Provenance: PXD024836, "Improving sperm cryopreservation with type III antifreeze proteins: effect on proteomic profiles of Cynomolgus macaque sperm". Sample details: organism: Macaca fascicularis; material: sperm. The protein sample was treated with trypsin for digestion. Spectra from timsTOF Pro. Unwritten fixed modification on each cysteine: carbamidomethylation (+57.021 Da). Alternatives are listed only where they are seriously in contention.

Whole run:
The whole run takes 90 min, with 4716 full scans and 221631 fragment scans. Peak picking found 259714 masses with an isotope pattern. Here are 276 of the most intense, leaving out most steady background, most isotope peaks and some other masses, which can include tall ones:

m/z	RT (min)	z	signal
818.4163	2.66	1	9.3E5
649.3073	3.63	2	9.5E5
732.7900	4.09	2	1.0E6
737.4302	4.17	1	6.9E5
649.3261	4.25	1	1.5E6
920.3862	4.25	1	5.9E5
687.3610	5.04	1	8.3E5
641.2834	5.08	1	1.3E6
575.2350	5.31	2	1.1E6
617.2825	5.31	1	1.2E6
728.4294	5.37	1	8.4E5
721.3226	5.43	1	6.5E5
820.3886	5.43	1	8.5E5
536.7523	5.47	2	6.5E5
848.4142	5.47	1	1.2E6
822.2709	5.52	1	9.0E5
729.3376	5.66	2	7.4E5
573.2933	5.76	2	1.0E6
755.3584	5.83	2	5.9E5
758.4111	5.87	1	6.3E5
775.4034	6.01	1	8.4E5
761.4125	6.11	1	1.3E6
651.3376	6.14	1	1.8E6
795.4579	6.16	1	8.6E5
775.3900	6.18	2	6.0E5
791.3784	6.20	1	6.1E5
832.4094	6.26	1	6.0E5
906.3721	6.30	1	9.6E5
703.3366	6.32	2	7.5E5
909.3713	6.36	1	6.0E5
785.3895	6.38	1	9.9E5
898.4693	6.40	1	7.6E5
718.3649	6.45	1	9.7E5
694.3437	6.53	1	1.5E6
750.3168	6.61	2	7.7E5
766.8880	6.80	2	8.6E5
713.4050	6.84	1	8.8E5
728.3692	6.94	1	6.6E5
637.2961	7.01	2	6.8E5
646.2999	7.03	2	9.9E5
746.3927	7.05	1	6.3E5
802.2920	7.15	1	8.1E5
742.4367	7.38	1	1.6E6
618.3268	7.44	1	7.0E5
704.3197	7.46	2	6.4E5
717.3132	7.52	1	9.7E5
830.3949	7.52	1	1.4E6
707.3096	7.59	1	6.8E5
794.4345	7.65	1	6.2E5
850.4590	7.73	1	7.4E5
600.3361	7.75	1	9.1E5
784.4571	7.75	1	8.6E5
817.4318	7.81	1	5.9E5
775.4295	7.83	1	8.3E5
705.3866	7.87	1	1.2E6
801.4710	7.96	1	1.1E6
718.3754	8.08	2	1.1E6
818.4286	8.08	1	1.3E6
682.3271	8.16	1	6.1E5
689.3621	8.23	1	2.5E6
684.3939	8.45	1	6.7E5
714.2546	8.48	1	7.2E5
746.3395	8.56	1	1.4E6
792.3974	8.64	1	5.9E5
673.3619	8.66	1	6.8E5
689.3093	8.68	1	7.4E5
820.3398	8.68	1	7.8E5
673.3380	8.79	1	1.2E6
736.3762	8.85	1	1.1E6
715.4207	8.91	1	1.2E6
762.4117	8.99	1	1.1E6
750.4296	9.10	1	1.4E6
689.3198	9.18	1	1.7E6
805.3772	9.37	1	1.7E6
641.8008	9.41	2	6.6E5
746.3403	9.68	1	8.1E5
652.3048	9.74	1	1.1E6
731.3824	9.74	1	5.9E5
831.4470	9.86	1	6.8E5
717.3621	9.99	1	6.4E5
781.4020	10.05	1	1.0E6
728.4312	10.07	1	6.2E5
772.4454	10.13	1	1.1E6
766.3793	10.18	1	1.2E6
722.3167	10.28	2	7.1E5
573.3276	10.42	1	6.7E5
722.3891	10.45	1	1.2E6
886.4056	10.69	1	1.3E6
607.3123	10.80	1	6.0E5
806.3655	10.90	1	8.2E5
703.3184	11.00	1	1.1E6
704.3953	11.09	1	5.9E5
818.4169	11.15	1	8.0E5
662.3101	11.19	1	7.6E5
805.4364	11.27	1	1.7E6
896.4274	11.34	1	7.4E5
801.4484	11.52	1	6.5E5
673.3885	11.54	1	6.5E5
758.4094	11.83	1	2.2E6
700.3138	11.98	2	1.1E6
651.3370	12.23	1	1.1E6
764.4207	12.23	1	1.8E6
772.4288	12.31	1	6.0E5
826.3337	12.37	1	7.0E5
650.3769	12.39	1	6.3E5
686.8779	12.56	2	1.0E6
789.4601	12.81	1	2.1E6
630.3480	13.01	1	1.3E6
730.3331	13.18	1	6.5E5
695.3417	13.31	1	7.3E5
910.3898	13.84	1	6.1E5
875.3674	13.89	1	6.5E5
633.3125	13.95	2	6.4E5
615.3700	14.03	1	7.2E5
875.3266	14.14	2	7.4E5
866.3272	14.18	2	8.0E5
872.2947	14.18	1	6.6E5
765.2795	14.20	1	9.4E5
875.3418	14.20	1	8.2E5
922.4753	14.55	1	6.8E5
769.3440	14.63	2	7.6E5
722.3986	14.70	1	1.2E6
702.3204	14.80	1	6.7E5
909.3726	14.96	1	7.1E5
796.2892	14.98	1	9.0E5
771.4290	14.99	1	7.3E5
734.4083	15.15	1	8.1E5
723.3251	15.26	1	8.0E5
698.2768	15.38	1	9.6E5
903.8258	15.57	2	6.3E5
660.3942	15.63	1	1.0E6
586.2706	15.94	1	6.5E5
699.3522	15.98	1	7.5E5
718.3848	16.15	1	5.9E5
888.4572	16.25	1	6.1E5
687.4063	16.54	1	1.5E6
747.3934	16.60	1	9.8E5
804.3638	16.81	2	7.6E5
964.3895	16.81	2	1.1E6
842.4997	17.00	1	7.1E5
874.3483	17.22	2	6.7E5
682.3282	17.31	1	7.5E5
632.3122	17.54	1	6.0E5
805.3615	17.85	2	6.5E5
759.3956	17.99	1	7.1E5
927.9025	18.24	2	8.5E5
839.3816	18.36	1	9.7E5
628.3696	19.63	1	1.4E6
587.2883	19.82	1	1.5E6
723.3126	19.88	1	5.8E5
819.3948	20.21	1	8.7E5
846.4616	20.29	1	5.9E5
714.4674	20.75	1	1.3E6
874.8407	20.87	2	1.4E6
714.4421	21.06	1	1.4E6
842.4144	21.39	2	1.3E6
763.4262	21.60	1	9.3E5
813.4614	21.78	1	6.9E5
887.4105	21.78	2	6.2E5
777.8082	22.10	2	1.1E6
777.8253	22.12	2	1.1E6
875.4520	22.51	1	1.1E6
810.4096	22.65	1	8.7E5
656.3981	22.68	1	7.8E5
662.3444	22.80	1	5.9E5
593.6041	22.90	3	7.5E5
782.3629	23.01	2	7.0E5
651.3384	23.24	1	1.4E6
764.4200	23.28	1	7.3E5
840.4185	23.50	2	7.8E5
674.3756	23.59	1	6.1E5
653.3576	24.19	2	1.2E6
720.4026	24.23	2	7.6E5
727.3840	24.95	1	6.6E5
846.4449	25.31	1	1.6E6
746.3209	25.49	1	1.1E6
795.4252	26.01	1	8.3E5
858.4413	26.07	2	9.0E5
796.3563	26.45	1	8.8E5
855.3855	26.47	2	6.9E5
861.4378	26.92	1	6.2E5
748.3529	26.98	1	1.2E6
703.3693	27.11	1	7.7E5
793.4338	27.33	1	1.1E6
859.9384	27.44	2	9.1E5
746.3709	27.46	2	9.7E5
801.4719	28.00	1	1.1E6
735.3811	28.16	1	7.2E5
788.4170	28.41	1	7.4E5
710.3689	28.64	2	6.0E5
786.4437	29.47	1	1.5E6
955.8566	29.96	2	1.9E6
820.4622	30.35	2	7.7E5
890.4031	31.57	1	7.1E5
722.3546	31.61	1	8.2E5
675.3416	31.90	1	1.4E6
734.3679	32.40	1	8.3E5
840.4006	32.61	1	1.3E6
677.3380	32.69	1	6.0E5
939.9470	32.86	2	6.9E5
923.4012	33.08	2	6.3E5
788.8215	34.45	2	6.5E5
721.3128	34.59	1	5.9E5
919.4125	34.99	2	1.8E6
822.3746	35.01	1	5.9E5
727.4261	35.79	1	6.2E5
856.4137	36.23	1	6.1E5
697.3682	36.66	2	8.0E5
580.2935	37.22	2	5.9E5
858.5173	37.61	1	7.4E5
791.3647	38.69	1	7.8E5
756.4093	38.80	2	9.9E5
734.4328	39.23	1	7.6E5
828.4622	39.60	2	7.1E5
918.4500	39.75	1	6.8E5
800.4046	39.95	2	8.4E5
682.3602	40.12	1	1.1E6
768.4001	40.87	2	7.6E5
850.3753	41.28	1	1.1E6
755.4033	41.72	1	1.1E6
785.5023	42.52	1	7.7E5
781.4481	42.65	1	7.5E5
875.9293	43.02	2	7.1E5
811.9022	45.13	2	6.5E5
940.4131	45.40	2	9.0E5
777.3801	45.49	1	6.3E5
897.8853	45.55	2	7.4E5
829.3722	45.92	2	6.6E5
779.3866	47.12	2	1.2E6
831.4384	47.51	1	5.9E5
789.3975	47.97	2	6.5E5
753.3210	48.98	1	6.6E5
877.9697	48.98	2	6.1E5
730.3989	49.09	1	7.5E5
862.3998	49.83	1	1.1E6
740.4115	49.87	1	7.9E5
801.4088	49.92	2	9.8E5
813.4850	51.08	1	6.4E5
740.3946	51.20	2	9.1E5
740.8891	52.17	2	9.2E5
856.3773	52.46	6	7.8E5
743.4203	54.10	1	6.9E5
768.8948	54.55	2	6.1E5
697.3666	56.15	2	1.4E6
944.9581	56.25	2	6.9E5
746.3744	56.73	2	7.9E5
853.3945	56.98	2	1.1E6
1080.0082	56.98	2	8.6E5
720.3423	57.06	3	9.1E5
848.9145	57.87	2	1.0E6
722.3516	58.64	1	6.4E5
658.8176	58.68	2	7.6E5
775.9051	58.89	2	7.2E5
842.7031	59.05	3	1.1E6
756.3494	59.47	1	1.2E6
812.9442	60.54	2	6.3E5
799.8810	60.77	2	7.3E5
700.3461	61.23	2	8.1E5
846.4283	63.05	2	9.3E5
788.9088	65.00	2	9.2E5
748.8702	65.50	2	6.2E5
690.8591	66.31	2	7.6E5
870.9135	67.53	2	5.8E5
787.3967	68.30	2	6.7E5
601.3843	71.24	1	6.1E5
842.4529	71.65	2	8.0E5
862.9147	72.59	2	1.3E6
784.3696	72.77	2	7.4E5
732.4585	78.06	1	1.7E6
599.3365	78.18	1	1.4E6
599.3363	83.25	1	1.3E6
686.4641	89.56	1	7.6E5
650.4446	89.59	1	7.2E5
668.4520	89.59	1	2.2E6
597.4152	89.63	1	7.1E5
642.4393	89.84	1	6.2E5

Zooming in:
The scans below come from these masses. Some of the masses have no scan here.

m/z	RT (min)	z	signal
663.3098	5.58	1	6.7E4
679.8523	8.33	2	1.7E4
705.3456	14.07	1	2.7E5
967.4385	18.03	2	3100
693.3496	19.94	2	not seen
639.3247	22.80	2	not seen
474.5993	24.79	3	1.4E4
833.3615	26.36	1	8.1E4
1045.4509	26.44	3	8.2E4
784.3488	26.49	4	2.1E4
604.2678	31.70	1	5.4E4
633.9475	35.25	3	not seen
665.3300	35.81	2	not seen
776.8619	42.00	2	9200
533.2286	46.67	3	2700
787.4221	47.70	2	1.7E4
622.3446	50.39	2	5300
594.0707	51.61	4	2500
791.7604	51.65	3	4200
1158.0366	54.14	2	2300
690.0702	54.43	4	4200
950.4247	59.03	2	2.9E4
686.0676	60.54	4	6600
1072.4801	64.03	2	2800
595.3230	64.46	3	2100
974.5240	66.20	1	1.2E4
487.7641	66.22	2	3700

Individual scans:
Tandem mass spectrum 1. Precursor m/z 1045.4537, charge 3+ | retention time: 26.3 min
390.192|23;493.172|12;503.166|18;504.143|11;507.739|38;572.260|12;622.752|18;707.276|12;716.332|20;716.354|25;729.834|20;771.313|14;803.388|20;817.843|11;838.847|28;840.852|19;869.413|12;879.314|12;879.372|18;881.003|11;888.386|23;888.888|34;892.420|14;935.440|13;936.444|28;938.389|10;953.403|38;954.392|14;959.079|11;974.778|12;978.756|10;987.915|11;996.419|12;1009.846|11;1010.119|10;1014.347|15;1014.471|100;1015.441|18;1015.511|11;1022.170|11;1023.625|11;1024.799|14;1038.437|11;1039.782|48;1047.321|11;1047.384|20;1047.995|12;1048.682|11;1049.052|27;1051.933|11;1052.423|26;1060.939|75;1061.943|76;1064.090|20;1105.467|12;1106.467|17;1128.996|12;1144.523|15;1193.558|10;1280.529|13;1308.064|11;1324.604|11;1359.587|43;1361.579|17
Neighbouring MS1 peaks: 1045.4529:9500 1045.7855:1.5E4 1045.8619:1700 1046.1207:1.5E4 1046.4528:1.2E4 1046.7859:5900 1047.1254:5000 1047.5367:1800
Top candidate: CCSLETKPECSPLNVESEPNSPQTQDK [high, 90%]
Labelled peaks: 390.192 -> y(3), 716.354 -> y(6), 803.388 -> y(7), 1014.471 -> y(9), 507.739 -> y(9)++, 572.260 -> y(10)++, 1359.587 -> y(12), 729.834 -> y(13)++, 935.440 -> y(17)++, 1015.441 -> y(18)++, 879.372 -> b(7), 1105.467 -> b(9), 838.847 -> b(14)++, 888.386 -> b(15)++, 996.419 -> b(17)++, 1060.939 -> b(18)++, 503.166 -> b(4)-H2O, 987.915 -> b(17)-NH3++, 1051.933 -> b(18)-H2O++, 1052.423 -> b(18)-NH3++, 1039.782 -> precursor-NH3+++, 888.888 -> b(15)++ isotope

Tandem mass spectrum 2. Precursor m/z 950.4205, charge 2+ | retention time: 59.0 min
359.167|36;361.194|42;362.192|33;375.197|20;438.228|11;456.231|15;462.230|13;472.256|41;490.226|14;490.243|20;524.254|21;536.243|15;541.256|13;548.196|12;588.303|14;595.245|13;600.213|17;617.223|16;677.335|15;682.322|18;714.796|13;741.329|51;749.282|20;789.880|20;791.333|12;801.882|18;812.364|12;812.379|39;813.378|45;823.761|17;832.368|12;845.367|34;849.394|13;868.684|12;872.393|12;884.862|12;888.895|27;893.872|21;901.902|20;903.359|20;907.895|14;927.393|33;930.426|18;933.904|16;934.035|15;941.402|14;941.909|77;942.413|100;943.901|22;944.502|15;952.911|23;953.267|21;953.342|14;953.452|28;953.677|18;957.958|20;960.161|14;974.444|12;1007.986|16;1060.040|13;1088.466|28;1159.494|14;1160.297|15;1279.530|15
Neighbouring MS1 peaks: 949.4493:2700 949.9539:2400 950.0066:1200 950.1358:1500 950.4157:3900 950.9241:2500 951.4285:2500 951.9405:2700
Top candidate: PNFINNCLDAHNEWR [very high, 99%]
Labelled peaks: 361.194 -> y(2), 490.243 -> y(3), 741.329 -> y(5), 812.379 -> y(6), 927.393 -> y(7), 714.796 -> y(11)++, 901.902 -> y(14)++, 359.167 -> b(3), 472.256 -> b(4), 1088.466 -> b(9), 1159.494 -> b(10), 682.322 -> b(6)-H2O, 1279.530 -> b(11)-NH3, 941.402 -> precursor-H2O++, 941.909 -> precursor-NH3++, 375.197 -> int. NFI, 942.413 -> precursor-NH3++ isotope

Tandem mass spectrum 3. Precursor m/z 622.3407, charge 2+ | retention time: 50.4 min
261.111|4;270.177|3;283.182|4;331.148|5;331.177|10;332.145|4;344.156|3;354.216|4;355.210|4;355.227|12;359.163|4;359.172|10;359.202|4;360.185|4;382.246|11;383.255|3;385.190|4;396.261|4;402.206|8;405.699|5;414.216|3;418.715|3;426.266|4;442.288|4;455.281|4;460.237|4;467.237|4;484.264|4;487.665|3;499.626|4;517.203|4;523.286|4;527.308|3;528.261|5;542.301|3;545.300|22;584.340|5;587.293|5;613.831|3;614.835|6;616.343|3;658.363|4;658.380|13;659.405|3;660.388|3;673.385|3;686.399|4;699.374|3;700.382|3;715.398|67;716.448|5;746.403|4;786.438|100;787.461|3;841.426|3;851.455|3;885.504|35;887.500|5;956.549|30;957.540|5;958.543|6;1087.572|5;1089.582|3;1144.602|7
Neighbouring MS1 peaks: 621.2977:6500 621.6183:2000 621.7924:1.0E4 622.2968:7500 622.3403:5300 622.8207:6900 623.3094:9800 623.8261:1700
Top candidate: VGMAVAGLLADAR [very high, 99%]
Labelled peaks: 545.300 -> y(5), 658.380 -> y(6), 715.398 -> y(7), 786.438 -> y(8), 885.504 -> y(9), 956.549 -> y(10), 1087.572 -> y(11), 1144.602 -> y(12), 359.172 -> b(4), 699.374 -> b(8), 344.156 -> y(3)-NH3, 414.216 -> y(4)-H2O, 528.261 -> y(5)-NH3, 331.177 -> a(4), 613.831 -> precursor-NH3++, 355.227 -> int. AGLL

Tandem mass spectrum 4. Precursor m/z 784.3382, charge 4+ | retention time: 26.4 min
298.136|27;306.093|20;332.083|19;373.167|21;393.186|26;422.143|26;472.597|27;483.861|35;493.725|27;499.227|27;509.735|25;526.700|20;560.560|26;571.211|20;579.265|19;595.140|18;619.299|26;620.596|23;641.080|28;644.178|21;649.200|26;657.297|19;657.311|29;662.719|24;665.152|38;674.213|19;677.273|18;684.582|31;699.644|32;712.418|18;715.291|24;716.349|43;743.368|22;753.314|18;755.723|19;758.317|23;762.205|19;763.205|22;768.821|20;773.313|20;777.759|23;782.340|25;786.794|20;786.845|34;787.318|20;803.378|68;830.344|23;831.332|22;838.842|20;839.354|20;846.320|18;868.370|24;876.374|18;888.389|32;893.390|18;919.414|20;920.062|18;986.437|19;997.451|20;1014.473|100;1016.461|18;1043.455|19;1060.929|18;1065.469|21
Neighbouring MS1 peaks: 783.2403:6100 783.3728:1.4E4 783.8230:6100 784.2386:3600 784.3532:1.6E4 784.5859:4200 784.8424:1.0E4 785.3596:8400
Same neutral mass as scan 1, in a different charge state and at about the same time. Recurring here: scan 1's b(14)++, b(15)++, b(18)++, y(6), y(7) and y(9).
Top candidate: CCSLETKPECSPLNVESEPNSPQTQDK [high, 90%]
Labelled peaks: 619.299 -> y(5), 716.349 -> y(6), 803.378 -> y(7), 1014.473 -> y(9), 786.845 -> y(14)++, 838.842 -> b(14)++, 888.389 -> b(15)++, 1060.929 -> b(18)++, 373.167 -> y(3)-NH3, 393.186 -> y(7)-H2O++, 997.451 -> y(9)-NH3, 499.227 -> y(9)-NH3++, 773.313 -> b(13)-NH3++, 830.344 -> b(14)-NH3++, 571.211 -> int. PECSP

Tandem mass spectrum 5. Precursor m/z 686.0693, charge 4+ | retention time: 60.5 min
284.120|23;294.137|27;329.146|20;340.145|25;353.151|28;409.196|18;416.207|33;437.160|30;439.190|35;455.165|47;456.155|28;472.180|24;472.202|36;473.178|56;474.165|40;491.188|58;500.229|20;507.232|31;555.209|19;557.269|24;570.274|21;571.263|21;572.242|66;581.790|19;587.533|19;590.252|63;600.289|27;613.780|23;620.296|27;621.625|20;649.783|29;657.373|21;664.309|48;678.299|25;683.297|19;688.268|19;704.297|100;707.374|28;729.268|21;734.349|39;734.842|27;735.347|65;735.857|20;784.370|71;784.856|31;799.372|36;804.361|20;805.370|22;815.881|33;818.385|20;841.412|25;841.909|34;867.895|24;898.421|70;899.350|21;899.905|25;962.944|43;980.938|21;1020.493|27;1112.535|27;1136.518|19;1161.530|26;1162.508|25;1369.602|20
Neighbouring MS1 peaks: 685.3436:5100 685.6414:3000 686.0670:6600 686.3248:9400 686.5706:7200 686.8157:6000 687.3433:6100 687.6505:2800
Top candidate: QCTTVNLEDLVVAHHEMGHIQYF [very high, 99%]
Labelled peaks: 329.146 -> y(2), 649.783 -> y(10)++, 1369.602 -> y(11), 734.842 -> y(12)++, 784.370 -> y(13)++, 898.421 -> y(15)++, 962.944 -> y(16)++, 818.385 -> y(21)+++, 491.188 -> b(4), 590.252 -> b(5), 704.297 -> b(6), 439.190 -> y(3)-H2O, 473.178 -> b(4)-H2O, 474.165 -> b(4)-NH3, 572.242 -> b(5)-H2O, 799.372 -> b(7)-H2O, 980.938 -> b(17)-NH3++, 416.207 -> int. TTVN, 455.165 -> int. HEMG, 472.202 -> int. NLED

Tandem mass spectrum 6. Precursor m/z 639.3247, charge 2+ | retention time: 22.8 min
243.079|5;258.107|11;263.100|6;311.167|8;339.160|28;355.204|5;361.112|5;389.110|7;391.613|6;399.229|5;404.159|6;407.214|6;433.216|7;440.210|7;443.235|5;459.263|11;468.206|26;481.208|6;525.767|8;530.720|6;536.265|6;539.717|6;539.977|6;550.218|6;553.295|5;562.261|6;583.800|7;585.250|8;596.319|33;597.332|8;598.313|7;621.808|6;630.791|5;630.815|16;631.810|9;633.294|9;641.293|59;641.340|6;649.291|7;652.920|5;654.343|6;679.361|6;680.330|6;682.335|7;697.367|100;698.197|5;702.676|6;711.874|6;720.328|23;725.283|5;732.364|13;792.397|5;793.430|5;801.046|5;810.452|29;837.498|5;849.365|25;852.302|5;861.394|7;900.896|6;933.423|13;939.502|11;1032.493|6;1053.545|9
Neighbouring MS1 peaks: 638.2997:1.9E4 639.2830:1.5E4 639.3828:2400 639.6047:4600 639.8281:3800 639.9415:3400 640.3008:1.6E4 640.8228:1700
Top candidate: [-18.0106]-EVQEITHNVAR [moderate, 70%]
Labelled peaks: 459.263 -> y(4), 596.319 -> y(5), 697.367 -> y(6), 810.452 -> y(7), 939.502 -> y(8), 339.160 -> b(3), 468.206 -> b(4), 682.335 -> b(6), 933.423 -> b(8), 1032.493 -> b(9), 679.361 -> y(6)-H2O, 680.330 -> y(6)-NH3, 793.430 -> y(7)-NH3, 525.767 -> y(9)-NH3++, 311.167 -> a(3), 440.210 -> a(4), 654.343 -> a(6), 630.815 -> precursor-NH3++, 258.107 -> int. QE

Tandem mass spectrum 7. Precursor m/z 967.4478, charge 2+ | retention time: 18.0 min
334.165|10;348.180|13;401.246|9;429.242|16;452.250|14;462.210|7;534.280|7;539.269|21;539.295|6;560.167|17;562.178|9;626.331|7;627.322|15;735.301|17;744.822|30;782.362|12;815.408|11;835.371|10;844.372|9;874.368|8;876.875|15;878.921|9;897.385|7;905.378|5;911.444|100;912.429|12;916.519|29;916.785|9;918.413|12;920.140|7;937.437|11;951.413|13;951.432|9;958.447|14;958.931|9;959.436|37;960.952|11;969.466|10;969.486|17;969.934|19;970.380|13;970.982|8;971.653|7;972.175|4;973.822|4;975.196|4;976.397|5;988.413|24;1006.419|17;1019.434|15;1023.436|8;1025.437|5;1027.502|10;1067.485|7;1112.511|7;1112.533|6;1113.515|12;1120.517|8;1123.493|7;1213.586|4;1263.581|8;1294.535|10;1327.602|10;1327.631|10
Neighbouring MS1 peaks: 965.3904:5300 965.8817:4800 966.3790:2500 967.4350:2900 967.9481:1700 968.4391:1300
Top candidate: VFSLCNTSNPTSSSPAHK [high, 90%]
Labelled peaks: 539.295 -> y(5), 626.331 -> y(6), 911.444 -> y(9), 1112.533 -> y(11), 1213.586 -> y(12), 1327.631 -> y(13), 1120.517 -> b(10), 835.371 -> y(16)-H2O++, 1006.419 -> b(9)-NH3, 958.447 -> precursor-H2O++, 958.931 -> precursor-NH3++

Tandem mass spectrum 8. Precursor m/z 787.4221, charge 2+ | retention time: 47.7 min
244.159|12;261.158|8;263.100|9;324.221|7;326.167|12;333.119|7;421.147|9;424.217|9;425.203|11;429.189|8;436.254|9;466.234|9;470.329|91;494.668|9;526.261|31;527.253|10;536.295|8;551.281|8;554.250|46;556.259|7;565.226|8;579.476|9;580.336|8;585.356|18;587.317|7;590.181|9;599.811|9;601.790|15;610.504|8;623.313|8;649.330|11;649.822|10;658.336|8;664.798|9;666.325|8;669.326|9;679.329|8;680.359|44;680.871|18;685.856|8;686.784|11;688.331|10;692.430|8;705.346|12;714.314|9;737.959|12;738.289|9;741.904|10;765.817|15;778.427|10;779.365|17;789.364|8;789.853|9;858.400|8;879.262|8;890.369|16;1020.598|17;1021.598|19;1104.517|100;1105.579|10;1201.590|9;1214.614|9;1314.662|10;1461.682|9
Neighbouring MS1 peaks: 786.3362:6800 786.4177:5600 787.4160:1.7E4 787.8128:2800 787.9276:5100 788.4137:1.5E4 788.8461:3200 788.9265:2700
Top candidate: TISDHPQPIDPLLK [very high, 99%]
Labelled peaks: 470.329 -> y(4), 585.356 -> y(5), 1020.598 -> y(9), 680.359 -> y(12)++, 554.250 -> b(5), 779.365 -> b(7), 1104.517 -> b(10), 1201.590 -> b(11), 1314.662 -> b(12), 858.400 -> b(8)-H2O, 649.330 -> b(12)-NH3++, 526.261 -> a(5), 778.427 -> precursor-H2O++, 326.167 -> int. PID, 436.254 -> int. PQPI, 551.281 -> int. PQPID, 1021.598 -> y(9) isotope

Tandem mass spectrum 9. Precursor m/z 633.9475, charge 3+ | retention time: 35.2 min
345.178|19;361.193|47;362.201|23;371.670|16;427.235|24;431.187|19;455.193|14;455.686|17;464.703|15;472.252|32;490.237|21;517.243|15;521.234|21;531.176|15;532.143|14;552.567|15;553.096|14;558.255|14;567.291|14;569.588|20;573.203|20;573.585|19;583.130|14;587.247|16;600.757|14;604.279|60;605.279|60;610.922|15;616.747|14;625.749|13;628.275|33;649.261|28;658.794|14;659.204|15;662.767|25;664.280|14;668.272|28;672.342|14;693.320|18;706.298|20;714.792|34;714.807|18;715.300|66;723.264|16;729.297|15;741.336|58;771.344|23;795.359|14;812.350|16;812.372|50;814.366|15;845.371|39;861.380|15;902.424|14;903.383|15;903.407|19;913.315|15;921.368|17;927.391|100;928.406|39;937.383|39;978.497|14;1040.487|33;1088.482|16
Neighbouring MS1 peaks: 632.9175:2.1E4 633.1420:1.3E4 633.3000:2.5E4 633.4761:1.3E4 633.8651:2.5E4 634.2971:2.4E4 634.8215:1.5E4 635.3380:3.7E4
The same neutral mass as scan 2, in a different charge state, but 24 min earlier. Recurring here: that scan's b(4), b(9), y(2), y(3), y(5), y(6), y(7) and y(11)++.
Top candidate: PNFINNCLDAHNEWR [very high, 99%]
Labelled peaks: 361.193 -> y(2), 490.237 -> y(3), 604.279 -> y(4), 741.336 -> y(5), 812.372 -> y(6), 927.391 -> y(7), 1040.487 -> y(8), 600.757 -> y(9)++, 714.807 -> y(11)++, 771.344 -> y(12)++, 472.252 -> b(4), 1088.482 -> b(9), 587.247 -> y(4)-NH3, 795.359 -> y(6)-NH3, 455.193 -> y(7)-H2O++, 455.686 -> y(7)-NH3++, 649.261 -> y(10)-NH3++, 706.298 -> y(11)-NH3++, 628.275 -> precursor-NH3+++

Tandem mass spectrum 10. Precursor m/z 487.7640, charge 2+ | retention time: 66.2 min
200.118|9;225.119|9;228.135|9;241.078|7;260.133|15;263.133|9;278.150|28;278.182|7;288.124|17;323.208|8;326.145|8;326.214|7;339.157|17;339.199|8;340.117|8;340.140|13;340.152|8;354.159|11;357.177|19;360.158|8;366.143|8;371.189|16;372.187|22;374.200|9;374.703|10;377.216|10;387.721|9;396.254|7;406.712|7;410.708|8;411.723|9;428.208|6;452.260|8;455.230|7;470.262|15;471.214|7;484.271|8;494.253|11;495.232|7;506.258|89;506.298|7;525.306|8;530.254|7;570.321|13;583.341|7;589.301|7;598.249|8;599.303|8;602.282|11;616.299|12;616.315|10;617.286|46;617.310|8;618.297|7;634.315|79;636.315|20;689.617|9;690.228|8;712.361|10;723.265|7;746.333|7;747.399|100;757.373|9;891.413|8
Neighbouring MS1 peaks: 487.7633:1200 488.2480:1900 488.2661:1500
Top candidate: GGLLQEVMK [very high, 99%]
Labelled peaks: 278.150 -> y(2), 377.216 -> y(3), 506.258 -> y(4), 634.315 -> y(5), 747.399 -> y(6), 374.200 -> y(6)++, 228.135 -> b(3), 616.299 -> y(5)-H2O, 617.286 -> y(5)-NH3, 323.208 -> b(4)-H2O, 371.189 -> int. LQE, 484.271 -> int. LLQE

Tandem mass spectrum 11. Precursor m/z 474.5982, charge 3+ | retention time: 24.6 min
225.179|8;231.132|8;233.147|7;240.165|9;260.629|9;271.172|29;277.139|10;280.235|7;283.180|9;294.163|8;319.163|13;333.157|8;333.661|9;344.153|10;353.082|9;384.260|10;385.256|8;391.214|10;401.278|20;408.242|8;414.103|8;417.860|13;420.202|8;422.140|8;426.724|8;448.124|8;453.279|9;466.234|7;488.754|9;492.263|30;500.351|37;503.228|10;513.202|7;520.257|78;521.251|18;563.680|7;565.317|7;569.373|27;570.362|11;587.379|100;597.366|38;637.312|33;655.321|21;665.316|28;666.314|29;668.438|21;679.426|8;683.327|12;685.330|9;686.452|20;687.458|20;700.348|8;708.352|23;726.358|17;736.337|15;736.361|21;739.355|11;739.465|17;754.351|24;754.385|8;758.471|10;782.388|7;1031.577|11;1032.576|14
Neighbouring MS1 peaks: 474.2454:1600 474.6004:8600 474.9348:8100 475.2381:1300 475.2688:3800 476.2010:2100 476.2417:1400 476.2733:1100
Top candidate: unidentified

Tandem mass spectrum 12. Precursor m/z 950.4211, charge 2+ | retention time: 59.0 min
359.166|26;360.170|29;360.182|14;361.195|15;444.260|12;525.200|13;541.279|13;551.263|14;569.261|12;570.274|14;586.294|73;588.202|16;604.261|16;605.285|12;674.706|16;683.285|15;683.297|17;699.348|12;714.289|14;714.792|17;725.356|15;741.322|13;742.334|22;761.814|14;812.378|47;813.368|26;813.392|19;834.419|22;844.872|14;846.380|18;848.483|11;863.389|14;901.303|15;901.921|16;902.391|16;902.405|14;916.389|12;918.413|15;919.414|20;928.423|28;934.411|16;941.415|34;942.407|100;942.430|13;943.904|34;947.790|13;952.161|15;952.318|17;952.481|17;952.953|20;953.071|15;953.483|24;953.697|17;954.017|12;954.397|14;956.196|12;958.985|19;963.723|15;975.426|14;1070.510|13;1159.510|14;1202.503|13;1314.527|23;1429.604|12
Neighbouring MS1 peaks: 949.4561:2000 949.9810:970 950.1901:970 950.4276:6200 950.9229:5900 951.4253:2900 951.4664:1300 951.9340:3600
The same precursor as scan 2 and at about the same time. Recurring here: that scan's b(3), b(10), y(2), y(6), y(11)++ and y(14)++.
Top candidate: PNFINNCLDAHNEWR [very high, 99%]
Labelled peaks: 361.195 -> y(2), 812.378 -> y(6), 714.792 -> y(11)++, 844.872 -> y(13)++, 901.921 -> y(14)++, 359.166 -> b(3), 586.294 -> b(5), 1159.510 -> b(10), 863.389 -> b(14)++, 569.261 -> b(5)-NH3, 683.297 -> b(6)-NH3, 761.814 -> b(13)-NH3++, 941.415 -> precursor-H2O++

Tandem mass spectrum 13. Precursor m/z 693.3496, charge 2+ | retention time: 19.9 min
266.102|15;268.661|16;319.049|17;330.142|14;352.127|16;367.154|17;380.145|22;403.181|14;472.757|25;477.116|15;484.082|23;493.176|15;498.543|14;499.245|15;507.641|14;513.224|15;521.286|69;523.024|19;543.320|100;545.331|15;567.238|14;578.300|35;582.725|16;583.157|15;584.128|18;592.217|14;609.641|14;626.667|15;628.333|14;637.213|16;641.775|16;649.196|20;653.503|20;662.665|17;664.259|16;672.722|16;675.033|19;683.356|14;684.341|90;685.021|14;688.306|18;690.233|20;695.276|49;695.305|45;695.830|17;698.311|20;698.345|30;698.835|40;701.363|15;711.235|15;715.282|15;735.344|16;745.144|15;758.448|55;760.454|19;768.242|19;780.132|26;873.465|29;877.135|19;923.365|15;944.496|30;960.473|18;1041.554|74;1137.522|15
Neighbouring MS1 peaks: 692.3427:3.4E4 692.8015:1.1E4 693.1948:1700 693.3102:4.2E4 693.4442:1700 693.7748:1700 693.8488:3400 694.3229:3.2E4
Top candidate: ETNPADSKPGTIR [very high, 99%]
Labelled peaks: 543.320 -> y(5), 758.448 -> y(7), 873.465 -> y(8), 944.496 -> y(9), 472.757 -> y(9)++, 1041.554 -> y(10), 521.286 -> y(10)++, 578.300 -> y(11)++, 513.224 -> b(5), 715.282 -> b(7), 684.341 -> precursor-H2O++, 499.245 -> int. PADSK

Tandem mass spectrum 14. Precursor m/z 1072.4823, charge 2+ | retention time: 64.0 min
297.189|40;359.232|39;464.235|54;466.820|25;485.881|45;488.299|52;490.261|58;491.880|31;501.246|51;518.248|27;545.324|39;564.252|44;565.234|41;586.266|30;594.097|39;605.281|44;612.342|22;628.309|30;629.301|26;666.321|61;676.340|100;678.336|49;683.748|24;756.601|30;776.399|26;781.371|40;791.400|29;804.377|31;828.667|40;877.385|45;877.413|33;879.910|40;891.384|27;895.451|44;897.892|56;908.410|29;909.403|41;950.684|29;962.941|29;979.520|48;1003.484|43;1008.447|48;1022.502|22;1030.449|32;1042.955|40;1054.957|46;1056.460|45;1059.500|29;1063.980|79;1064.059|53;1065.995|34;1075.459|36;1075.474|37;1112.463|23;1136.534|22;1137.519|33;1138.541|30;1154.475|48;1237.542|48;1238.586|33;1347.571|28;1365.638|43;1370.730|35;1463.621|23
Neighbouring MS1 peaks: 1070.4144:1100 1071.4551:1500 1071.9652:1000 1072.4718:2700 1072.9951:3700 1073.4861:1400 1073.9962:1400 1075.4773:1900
Top candidate: AMLTTFNEIDMSNIQEMR [moderate, 70%]
Labelled peaks: 676.340 -> y(5), 877.413 -> y(7), 1008.447 -> y(8), 1365.638 -> y(11), 908.410 -> b(8), 1136.534 -> b(10), 1347.571 -> y(11)-H2O, 962.941 -> y(16)-NH3++, 891.384 -> b(8)-NH3, 1003.484 -> b(9)-H2O, 1063.980 -> precursor-NH3++

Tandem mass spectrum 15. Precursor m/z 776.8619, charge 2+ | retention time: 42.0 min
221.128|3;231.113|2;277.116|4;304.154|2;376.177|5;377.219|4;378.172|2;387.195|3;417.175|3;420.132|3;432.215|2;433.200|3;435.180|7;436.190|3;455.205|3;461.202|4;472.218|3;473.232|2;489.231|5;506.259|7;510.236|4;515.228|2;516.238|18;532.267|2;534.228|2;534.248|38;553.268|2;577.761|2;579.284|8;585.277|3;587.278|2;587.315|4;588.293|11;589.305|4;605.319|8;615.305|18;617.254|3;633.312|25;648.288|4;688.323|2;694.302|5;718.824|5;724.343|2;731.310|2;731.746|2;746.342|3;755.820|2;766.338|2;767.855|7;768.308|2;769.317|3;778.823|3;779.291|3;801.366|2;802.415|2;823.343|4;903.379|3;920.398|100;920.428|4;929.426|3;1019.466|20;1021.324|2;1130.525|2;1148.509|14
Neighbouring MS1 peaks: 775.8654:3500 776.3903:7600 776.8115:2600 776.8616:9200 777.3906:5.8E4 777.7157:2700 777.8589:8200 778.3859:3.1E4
Top candidate: VGTFEVPEDFQER [very high, 99%]
Labelled peaks: 304.154 -> y(2), 432.215 -> y(3), 579.284 -> y(4), 694.302 -> y(5), 823.343 -> y(6), 920.398 -> y(7), 1019.466 -> y(8), 510.236 -> y(8)++, 1148.509 -> y(9), 648.288 -> y(10)++, 534.248 -> b(5), 633.312 -> b(6), 903.379 -> y(7)-NH3, 387.195 -> b(4)-H2O, 516.238 -> b(5)-H2O, 615.305 -> b(6)-H2O, 605.319 -> a(6), 767.855 -> precursor-H2O++, 277.116 -> int. FE, 435.180 -> int. GTFE, 455.205 -> int. EVPE, 473.232 -> int. FEVP

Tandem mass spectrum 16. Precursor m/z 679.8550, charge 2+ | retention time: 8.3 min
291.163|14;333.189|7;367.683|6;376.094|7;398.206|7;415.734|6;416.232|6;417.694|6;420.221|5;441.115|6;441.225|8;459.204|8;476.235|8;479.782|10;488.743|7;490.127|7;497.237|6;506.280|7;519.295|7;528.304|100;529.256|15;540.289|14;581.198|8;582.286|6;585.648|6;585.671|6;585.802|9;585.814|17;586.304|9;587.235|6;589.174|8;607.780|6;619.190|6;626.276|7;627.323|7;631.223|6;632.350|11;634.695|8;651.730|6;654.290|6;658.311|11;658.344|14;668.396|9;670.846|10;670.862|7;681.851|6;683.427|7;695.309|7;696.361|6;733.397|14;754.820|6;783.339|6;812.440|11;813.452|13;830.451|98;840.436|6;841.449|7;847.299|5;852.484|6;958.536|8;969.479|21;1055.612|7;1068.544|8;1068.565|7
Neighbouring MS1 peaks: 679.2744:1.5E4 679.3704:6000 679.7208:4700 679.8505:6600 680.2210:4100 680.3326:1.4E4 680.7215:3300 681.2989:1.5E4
Top candidate: TSDPKPTIEVSGK [very high, 99%]
Labelled peaks: 291.163 -> y(3), 632.350 -> y(6), 733.397 -> y(7), 830.451 -> y(8), 415.734 -> y(8)++, 958.536 -> y(9), 479.782 -> y(9)++, 1055.612 -> y(10), 528.304 -> y(10)++, 585.814 -> y(11)++, 529.256 -> b(5), 840.436 -> b(8), 969.479 -> b(9), 1068.565 -> b(10), 812.440 -> y(8)-H2O, 519.295 -> y(10)-H2O++, 476.235 -> b(9)-H2O++, 670.862 -> precursor-H2O++, 416.232 -> y(8)++ isotope

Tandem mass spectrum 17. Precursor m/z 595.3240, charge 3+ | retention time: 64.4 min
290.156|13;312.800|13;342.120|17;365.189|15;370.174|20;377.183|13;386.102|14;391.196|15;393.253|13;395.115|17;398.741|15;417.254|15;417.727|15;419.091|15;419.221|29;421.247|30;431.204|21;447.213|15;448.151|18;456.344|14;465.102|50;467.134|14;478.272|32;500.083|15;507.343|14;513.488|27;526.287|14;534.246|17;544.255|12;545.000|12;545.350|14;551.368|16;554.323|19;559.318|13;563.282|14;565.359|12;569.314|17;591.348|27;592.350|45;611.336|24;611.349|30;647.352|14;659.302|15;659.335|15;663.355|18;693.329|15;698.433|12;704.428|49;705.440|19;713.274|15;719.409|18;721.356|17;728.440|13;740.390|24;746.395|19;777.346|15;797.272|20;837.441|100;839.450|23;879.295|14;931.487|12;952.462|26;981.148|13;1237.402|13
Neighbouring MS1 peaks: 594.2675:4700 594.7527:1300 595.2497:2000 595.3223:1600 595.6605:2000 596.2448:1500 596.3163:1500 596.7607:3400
Top candidate: LLHGLGLQDPEGFLFK [high, 90%]
Labelled peaks: 554.323 -> y(4), 611.349 -> y(5), 740.390 -> y(6), 837.441 -> y(7), 419.221 -> y(7)++, 952.462 -> y(8), 421.247 -> b(4), 591.348 -> b(6), 704.428 -> b(7), 393.253 -> a(4)

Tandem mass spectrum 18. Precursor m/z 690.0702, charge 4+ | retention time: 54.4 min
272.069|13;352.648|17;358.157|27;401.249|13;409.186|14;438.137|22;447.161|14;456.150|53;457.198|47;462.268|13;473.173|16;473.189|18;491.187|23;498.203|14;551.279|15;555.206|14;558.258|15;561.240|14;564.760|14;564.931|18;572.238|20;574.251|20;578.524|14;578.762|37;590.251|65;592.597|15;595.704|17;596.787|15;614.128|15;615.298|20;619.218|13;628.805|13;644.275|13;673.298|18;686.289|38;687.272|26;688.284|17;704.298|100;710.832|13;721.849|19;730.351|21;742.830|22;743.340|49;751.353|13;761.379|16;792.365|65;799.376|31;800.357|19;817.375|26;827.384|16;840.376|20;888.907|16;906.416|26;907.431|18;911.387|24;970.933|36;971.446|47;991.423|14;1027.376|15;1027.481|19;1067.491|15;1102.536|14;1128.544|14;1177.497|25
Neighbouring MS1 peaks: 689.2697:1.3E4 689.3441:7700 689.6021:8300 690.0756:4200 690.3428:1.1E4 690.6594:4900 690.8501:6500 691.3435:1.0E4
Compared with scan 5, the neutral mass is about 16.00 Da heavier. Recurring here: that scan's b(4), b(5) and b(6). Moved by the same mass, divided by the ion's charge: that scan's y(12)++ to 742.830, y(13)++ to 792.365, y(15)++ to 906.416, y(16)++ to 970.933.
Top candidate: QCTTVNLEDLVVAHHEM[+15.9949]GHIQYF [high, 90%]
Labelled peaks: 457.198 -> y(3), 911.387 -> y(7), 1177.497 -> y(9), 742.830 -> y(12)++, 792.365 -> y(13)++, 906.416 -> y(15)++, 970.933 -> y(16)++, 1027.481 -> y(17)++, 491.187 -> b(4), 590.251 -> b(5), 704.298 -> b(6), 817.375 -> b(7), 710.832 -> y(12)-CH4SO++, 272.069 -> b(2)-NH3, 473.173 -> b(4)-H2O, 572.238 -> b(5)-H2O, 686.289 -> b(6)-H2O, 687.272 -> b(6)-NH3, 799.376 -> b(7)-H2O, 800.357 -> b(7)-NH3, 358.157 -> int. LED

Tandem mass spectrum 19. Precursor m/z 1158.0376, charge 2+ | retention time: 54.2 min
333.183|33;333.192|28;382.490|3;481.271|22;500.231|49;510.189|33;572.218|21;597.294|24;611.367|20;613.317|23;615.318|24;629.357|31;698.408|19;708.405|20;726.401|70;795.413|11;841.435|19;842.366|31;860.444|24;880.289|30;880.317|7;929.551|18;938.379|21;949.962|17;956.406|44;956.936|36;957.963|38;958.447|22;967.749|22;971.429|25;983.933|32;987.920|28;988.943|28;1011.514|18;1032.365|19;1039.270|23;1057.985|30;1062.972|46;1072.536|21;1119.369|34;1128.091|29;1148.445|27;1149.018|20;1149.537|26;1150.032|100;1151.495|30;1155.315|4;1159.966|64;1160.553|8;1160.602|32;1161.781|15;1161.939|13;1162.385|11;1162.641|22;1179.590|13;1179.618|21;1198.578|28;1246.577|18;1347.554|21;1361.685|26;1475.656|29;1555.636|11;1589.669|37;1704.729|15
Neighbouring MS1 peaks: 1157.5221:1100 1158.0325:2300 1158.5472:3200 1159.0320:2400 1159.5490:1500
Top candidate: SLSDPILNQTQYNDEYTWK [moderate, 65%]
Labelled peaks: 333.192 -> y(2), 597.294 -> y(4), 1475.656 -> y(11), 1589.669 -> y(12), 1057.985 -> y(17)++, 500.231 -> b(5), 613.317 -> b(6), 726.401 -> b(7), 938.379 -> y(7)-NH3, 708.405 -> b(7)-H2O, 1179.590 -> b(11)-H2O, 698.408 -> a(7), 1149.018 -> precursor-H2O++, 1149.537 -> precursor-NH3++

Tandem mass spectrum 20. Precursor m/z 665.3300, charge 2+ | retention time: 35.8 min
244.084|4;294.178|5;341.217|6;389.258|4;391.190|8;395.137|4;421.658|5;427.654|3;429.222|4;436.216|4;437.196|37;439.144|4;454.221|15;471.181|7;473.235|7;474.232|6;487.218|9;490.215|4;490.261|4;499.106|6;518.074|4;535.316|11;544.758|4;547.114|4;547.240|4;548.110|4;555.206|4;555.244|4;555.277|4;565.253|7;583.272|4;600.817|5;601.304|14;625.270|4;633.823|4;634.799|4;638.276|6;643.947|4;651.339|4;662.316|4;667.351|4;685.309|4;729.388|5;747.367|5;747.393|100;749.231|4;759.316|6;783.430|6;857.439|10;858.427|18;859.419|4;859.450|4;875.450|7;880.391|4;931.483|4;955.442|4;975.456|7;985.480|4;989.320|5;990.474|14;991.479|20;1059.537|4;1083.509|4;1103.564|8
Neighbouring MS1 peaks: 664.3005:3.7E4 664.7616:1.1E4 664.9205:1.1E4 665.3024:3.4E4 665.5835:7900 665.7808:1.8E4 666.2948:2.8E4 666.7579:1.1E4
Top candidate: EPLDQPDFLQK [very high, 99%]
Labelled peaks: 535.316 -> y(4), 747.393 -> y(6), 875.450 -> y(7), 990.474 -> y(8), 1103.564 -> y(9), 583.272 -> b(5), 729.388 -> y(6)-H2O, 857.439 -> y(7)-H2O, 858.427 -> y(7)-NH3, 429.222 -> y(7)-H2O++, 437.196 -> b(4)-H2O, 565.253 -> b(5)-H2O, 454.221 -> int. PLDQ, 473.235 -> int. PDFL

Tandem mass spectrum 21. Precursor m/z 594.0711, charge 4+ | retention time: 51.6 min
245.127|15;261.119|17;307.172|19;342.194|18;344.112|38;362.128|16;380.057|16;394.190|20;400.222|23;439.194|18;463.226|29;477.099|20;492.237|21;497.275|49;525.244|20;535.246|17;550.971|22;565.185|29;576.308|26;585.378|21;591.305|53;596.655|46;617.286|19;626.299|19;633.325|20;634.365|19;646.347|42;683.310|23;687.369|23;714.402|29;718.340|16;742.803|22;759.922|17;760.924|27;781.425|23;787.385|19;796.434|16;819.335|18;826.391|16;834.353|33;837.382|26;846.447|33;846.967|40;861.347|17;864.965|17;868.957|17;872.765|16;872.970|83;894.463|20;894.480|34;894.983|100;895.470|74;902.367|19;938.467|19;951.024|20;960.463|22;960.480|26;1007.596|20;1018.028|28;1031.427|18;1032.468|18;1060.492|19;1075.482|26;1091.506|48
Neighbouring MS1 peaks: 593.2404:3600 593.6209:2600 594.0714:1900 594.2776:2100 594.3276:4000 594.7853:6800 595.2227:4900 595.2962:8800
Top candidate: unassigned

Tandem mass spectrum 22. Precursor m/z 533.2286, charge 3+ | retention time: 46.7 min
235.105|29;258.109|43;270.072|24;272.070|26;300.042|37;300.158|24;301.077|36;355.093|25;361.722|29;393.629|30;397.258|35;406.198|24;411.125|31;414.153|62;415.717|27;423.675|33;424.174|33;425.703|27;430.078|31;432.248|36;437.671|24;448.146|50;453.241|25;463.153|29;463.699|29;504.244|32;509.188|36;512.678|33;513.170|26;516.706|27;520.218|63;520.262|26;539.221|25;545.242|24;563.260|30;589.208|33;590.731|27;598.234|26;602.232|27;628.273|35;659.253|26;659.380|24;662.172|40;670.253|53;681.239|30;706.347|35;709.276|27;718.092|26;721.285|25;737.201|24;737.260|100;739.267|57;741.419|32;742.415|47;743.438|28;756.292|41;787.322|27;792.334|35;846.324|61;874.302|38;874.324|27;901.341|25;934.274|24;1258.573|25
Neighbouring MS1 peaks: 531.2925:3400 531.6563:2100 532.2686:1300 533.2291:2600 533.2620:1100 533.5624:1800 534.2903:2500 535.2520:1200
Top candidate: no confident match

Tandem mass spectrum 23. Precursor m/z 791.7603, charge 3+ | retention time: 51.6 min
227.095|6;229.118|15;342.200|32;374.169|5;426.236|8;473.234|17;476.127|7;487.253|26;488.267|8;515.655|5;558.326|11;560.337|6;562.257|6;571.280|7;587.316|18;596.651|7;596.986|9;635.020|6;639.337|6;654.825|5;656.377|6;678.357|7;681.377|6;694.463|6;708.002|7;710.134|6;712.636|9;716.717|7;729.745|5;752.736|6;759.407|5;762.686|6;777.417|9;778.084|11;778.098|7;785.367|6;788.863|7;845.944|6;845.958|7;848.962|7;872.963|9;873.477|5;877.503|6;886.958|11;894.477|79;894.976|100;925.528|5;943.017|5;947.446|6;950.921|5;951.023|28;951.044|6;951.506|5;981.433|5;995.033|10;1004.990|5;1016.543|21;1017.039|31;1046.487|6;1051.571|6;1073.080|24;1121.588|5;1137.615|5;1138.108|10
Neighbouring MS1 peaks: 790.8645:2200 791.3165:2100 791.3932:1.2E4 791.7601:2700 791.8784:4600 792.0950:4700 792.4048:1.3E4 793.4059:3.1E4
Top candidate: VELMLPEK[+43.0058]LRPLYNHPAGPR [low, 40%]
Labelled peaks: 1121.588 -> y(10), 639.337 -> y(11)++, 845.958 -> y(14)++, 894.477 -> y(15)++, 951.023 -> y(16)++, 1016.543 -> y(17)++, 1073.080 -> y(18)++, 1137.615 -> y(19)++, 229.118 -> b(2), 342.200 -> b(3), 473.234 -> b(4), 1051.571 -> b(18)++, 487.253 -> int. ELML, 894.976 -> y(15)++ isotope, 1017.039 -> y(17)++ isotope, 1138.108 -> y(19)++ isotope

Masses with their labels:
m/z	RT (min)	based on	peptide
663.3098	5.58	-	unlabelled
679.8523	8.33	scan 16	TSDPKPTIEVSGK
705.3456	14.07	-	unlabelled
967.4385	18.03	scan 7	VFSLCNTSNPTSSSPAHK
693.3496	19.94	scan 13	ETNPADSKPGTIR
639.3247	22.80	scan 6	[-18.0106]-EVQEITHNVAR (uncertain)
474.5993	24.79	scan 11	unlabelled
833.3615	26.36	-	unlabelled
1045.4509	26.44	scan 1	CCSLETKPECSPLNVESEPNSPQTQDK
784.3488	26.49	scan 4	CCSLETKPECSPLNVESEPNSPQTQDK
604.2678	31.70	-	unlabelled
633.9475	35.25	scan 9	PNFINNCLDAHNEWR
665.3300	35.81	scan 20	EPLDQPDFLQK
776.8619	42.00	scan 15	VGTFEVPEDFQER
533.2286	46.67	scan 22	unlabelled
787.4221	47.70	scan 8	TISDHPQPIDPLLK
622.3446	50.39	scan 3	VGMAVAGLLADAR
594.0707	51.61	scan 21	unlabelled
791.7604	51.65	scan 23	VELMLPEK[+43.0058]LRPLYNHPAGPR (only a guess)
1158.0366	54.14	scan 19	SLSDPILNQTQYNDEYTWK (uncertain)
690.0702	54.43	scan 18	QCTTVNLEDLVVAHHEM[+15.9949]GHIQYF
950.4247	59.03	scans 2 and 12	PNFINNCLDAHNEWR
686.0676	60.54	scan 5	QCTTVNLEDLVVAHHEMGHIQYF
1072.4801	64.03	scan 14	AMLTTFNEIDMSNIQEMR (uncertain)
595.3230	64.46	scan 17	LLHGLGLQDPEGFLFK
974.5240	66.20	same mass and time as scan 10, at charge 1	GGLLQEVMK
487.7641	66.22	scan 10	GGLLQEVMK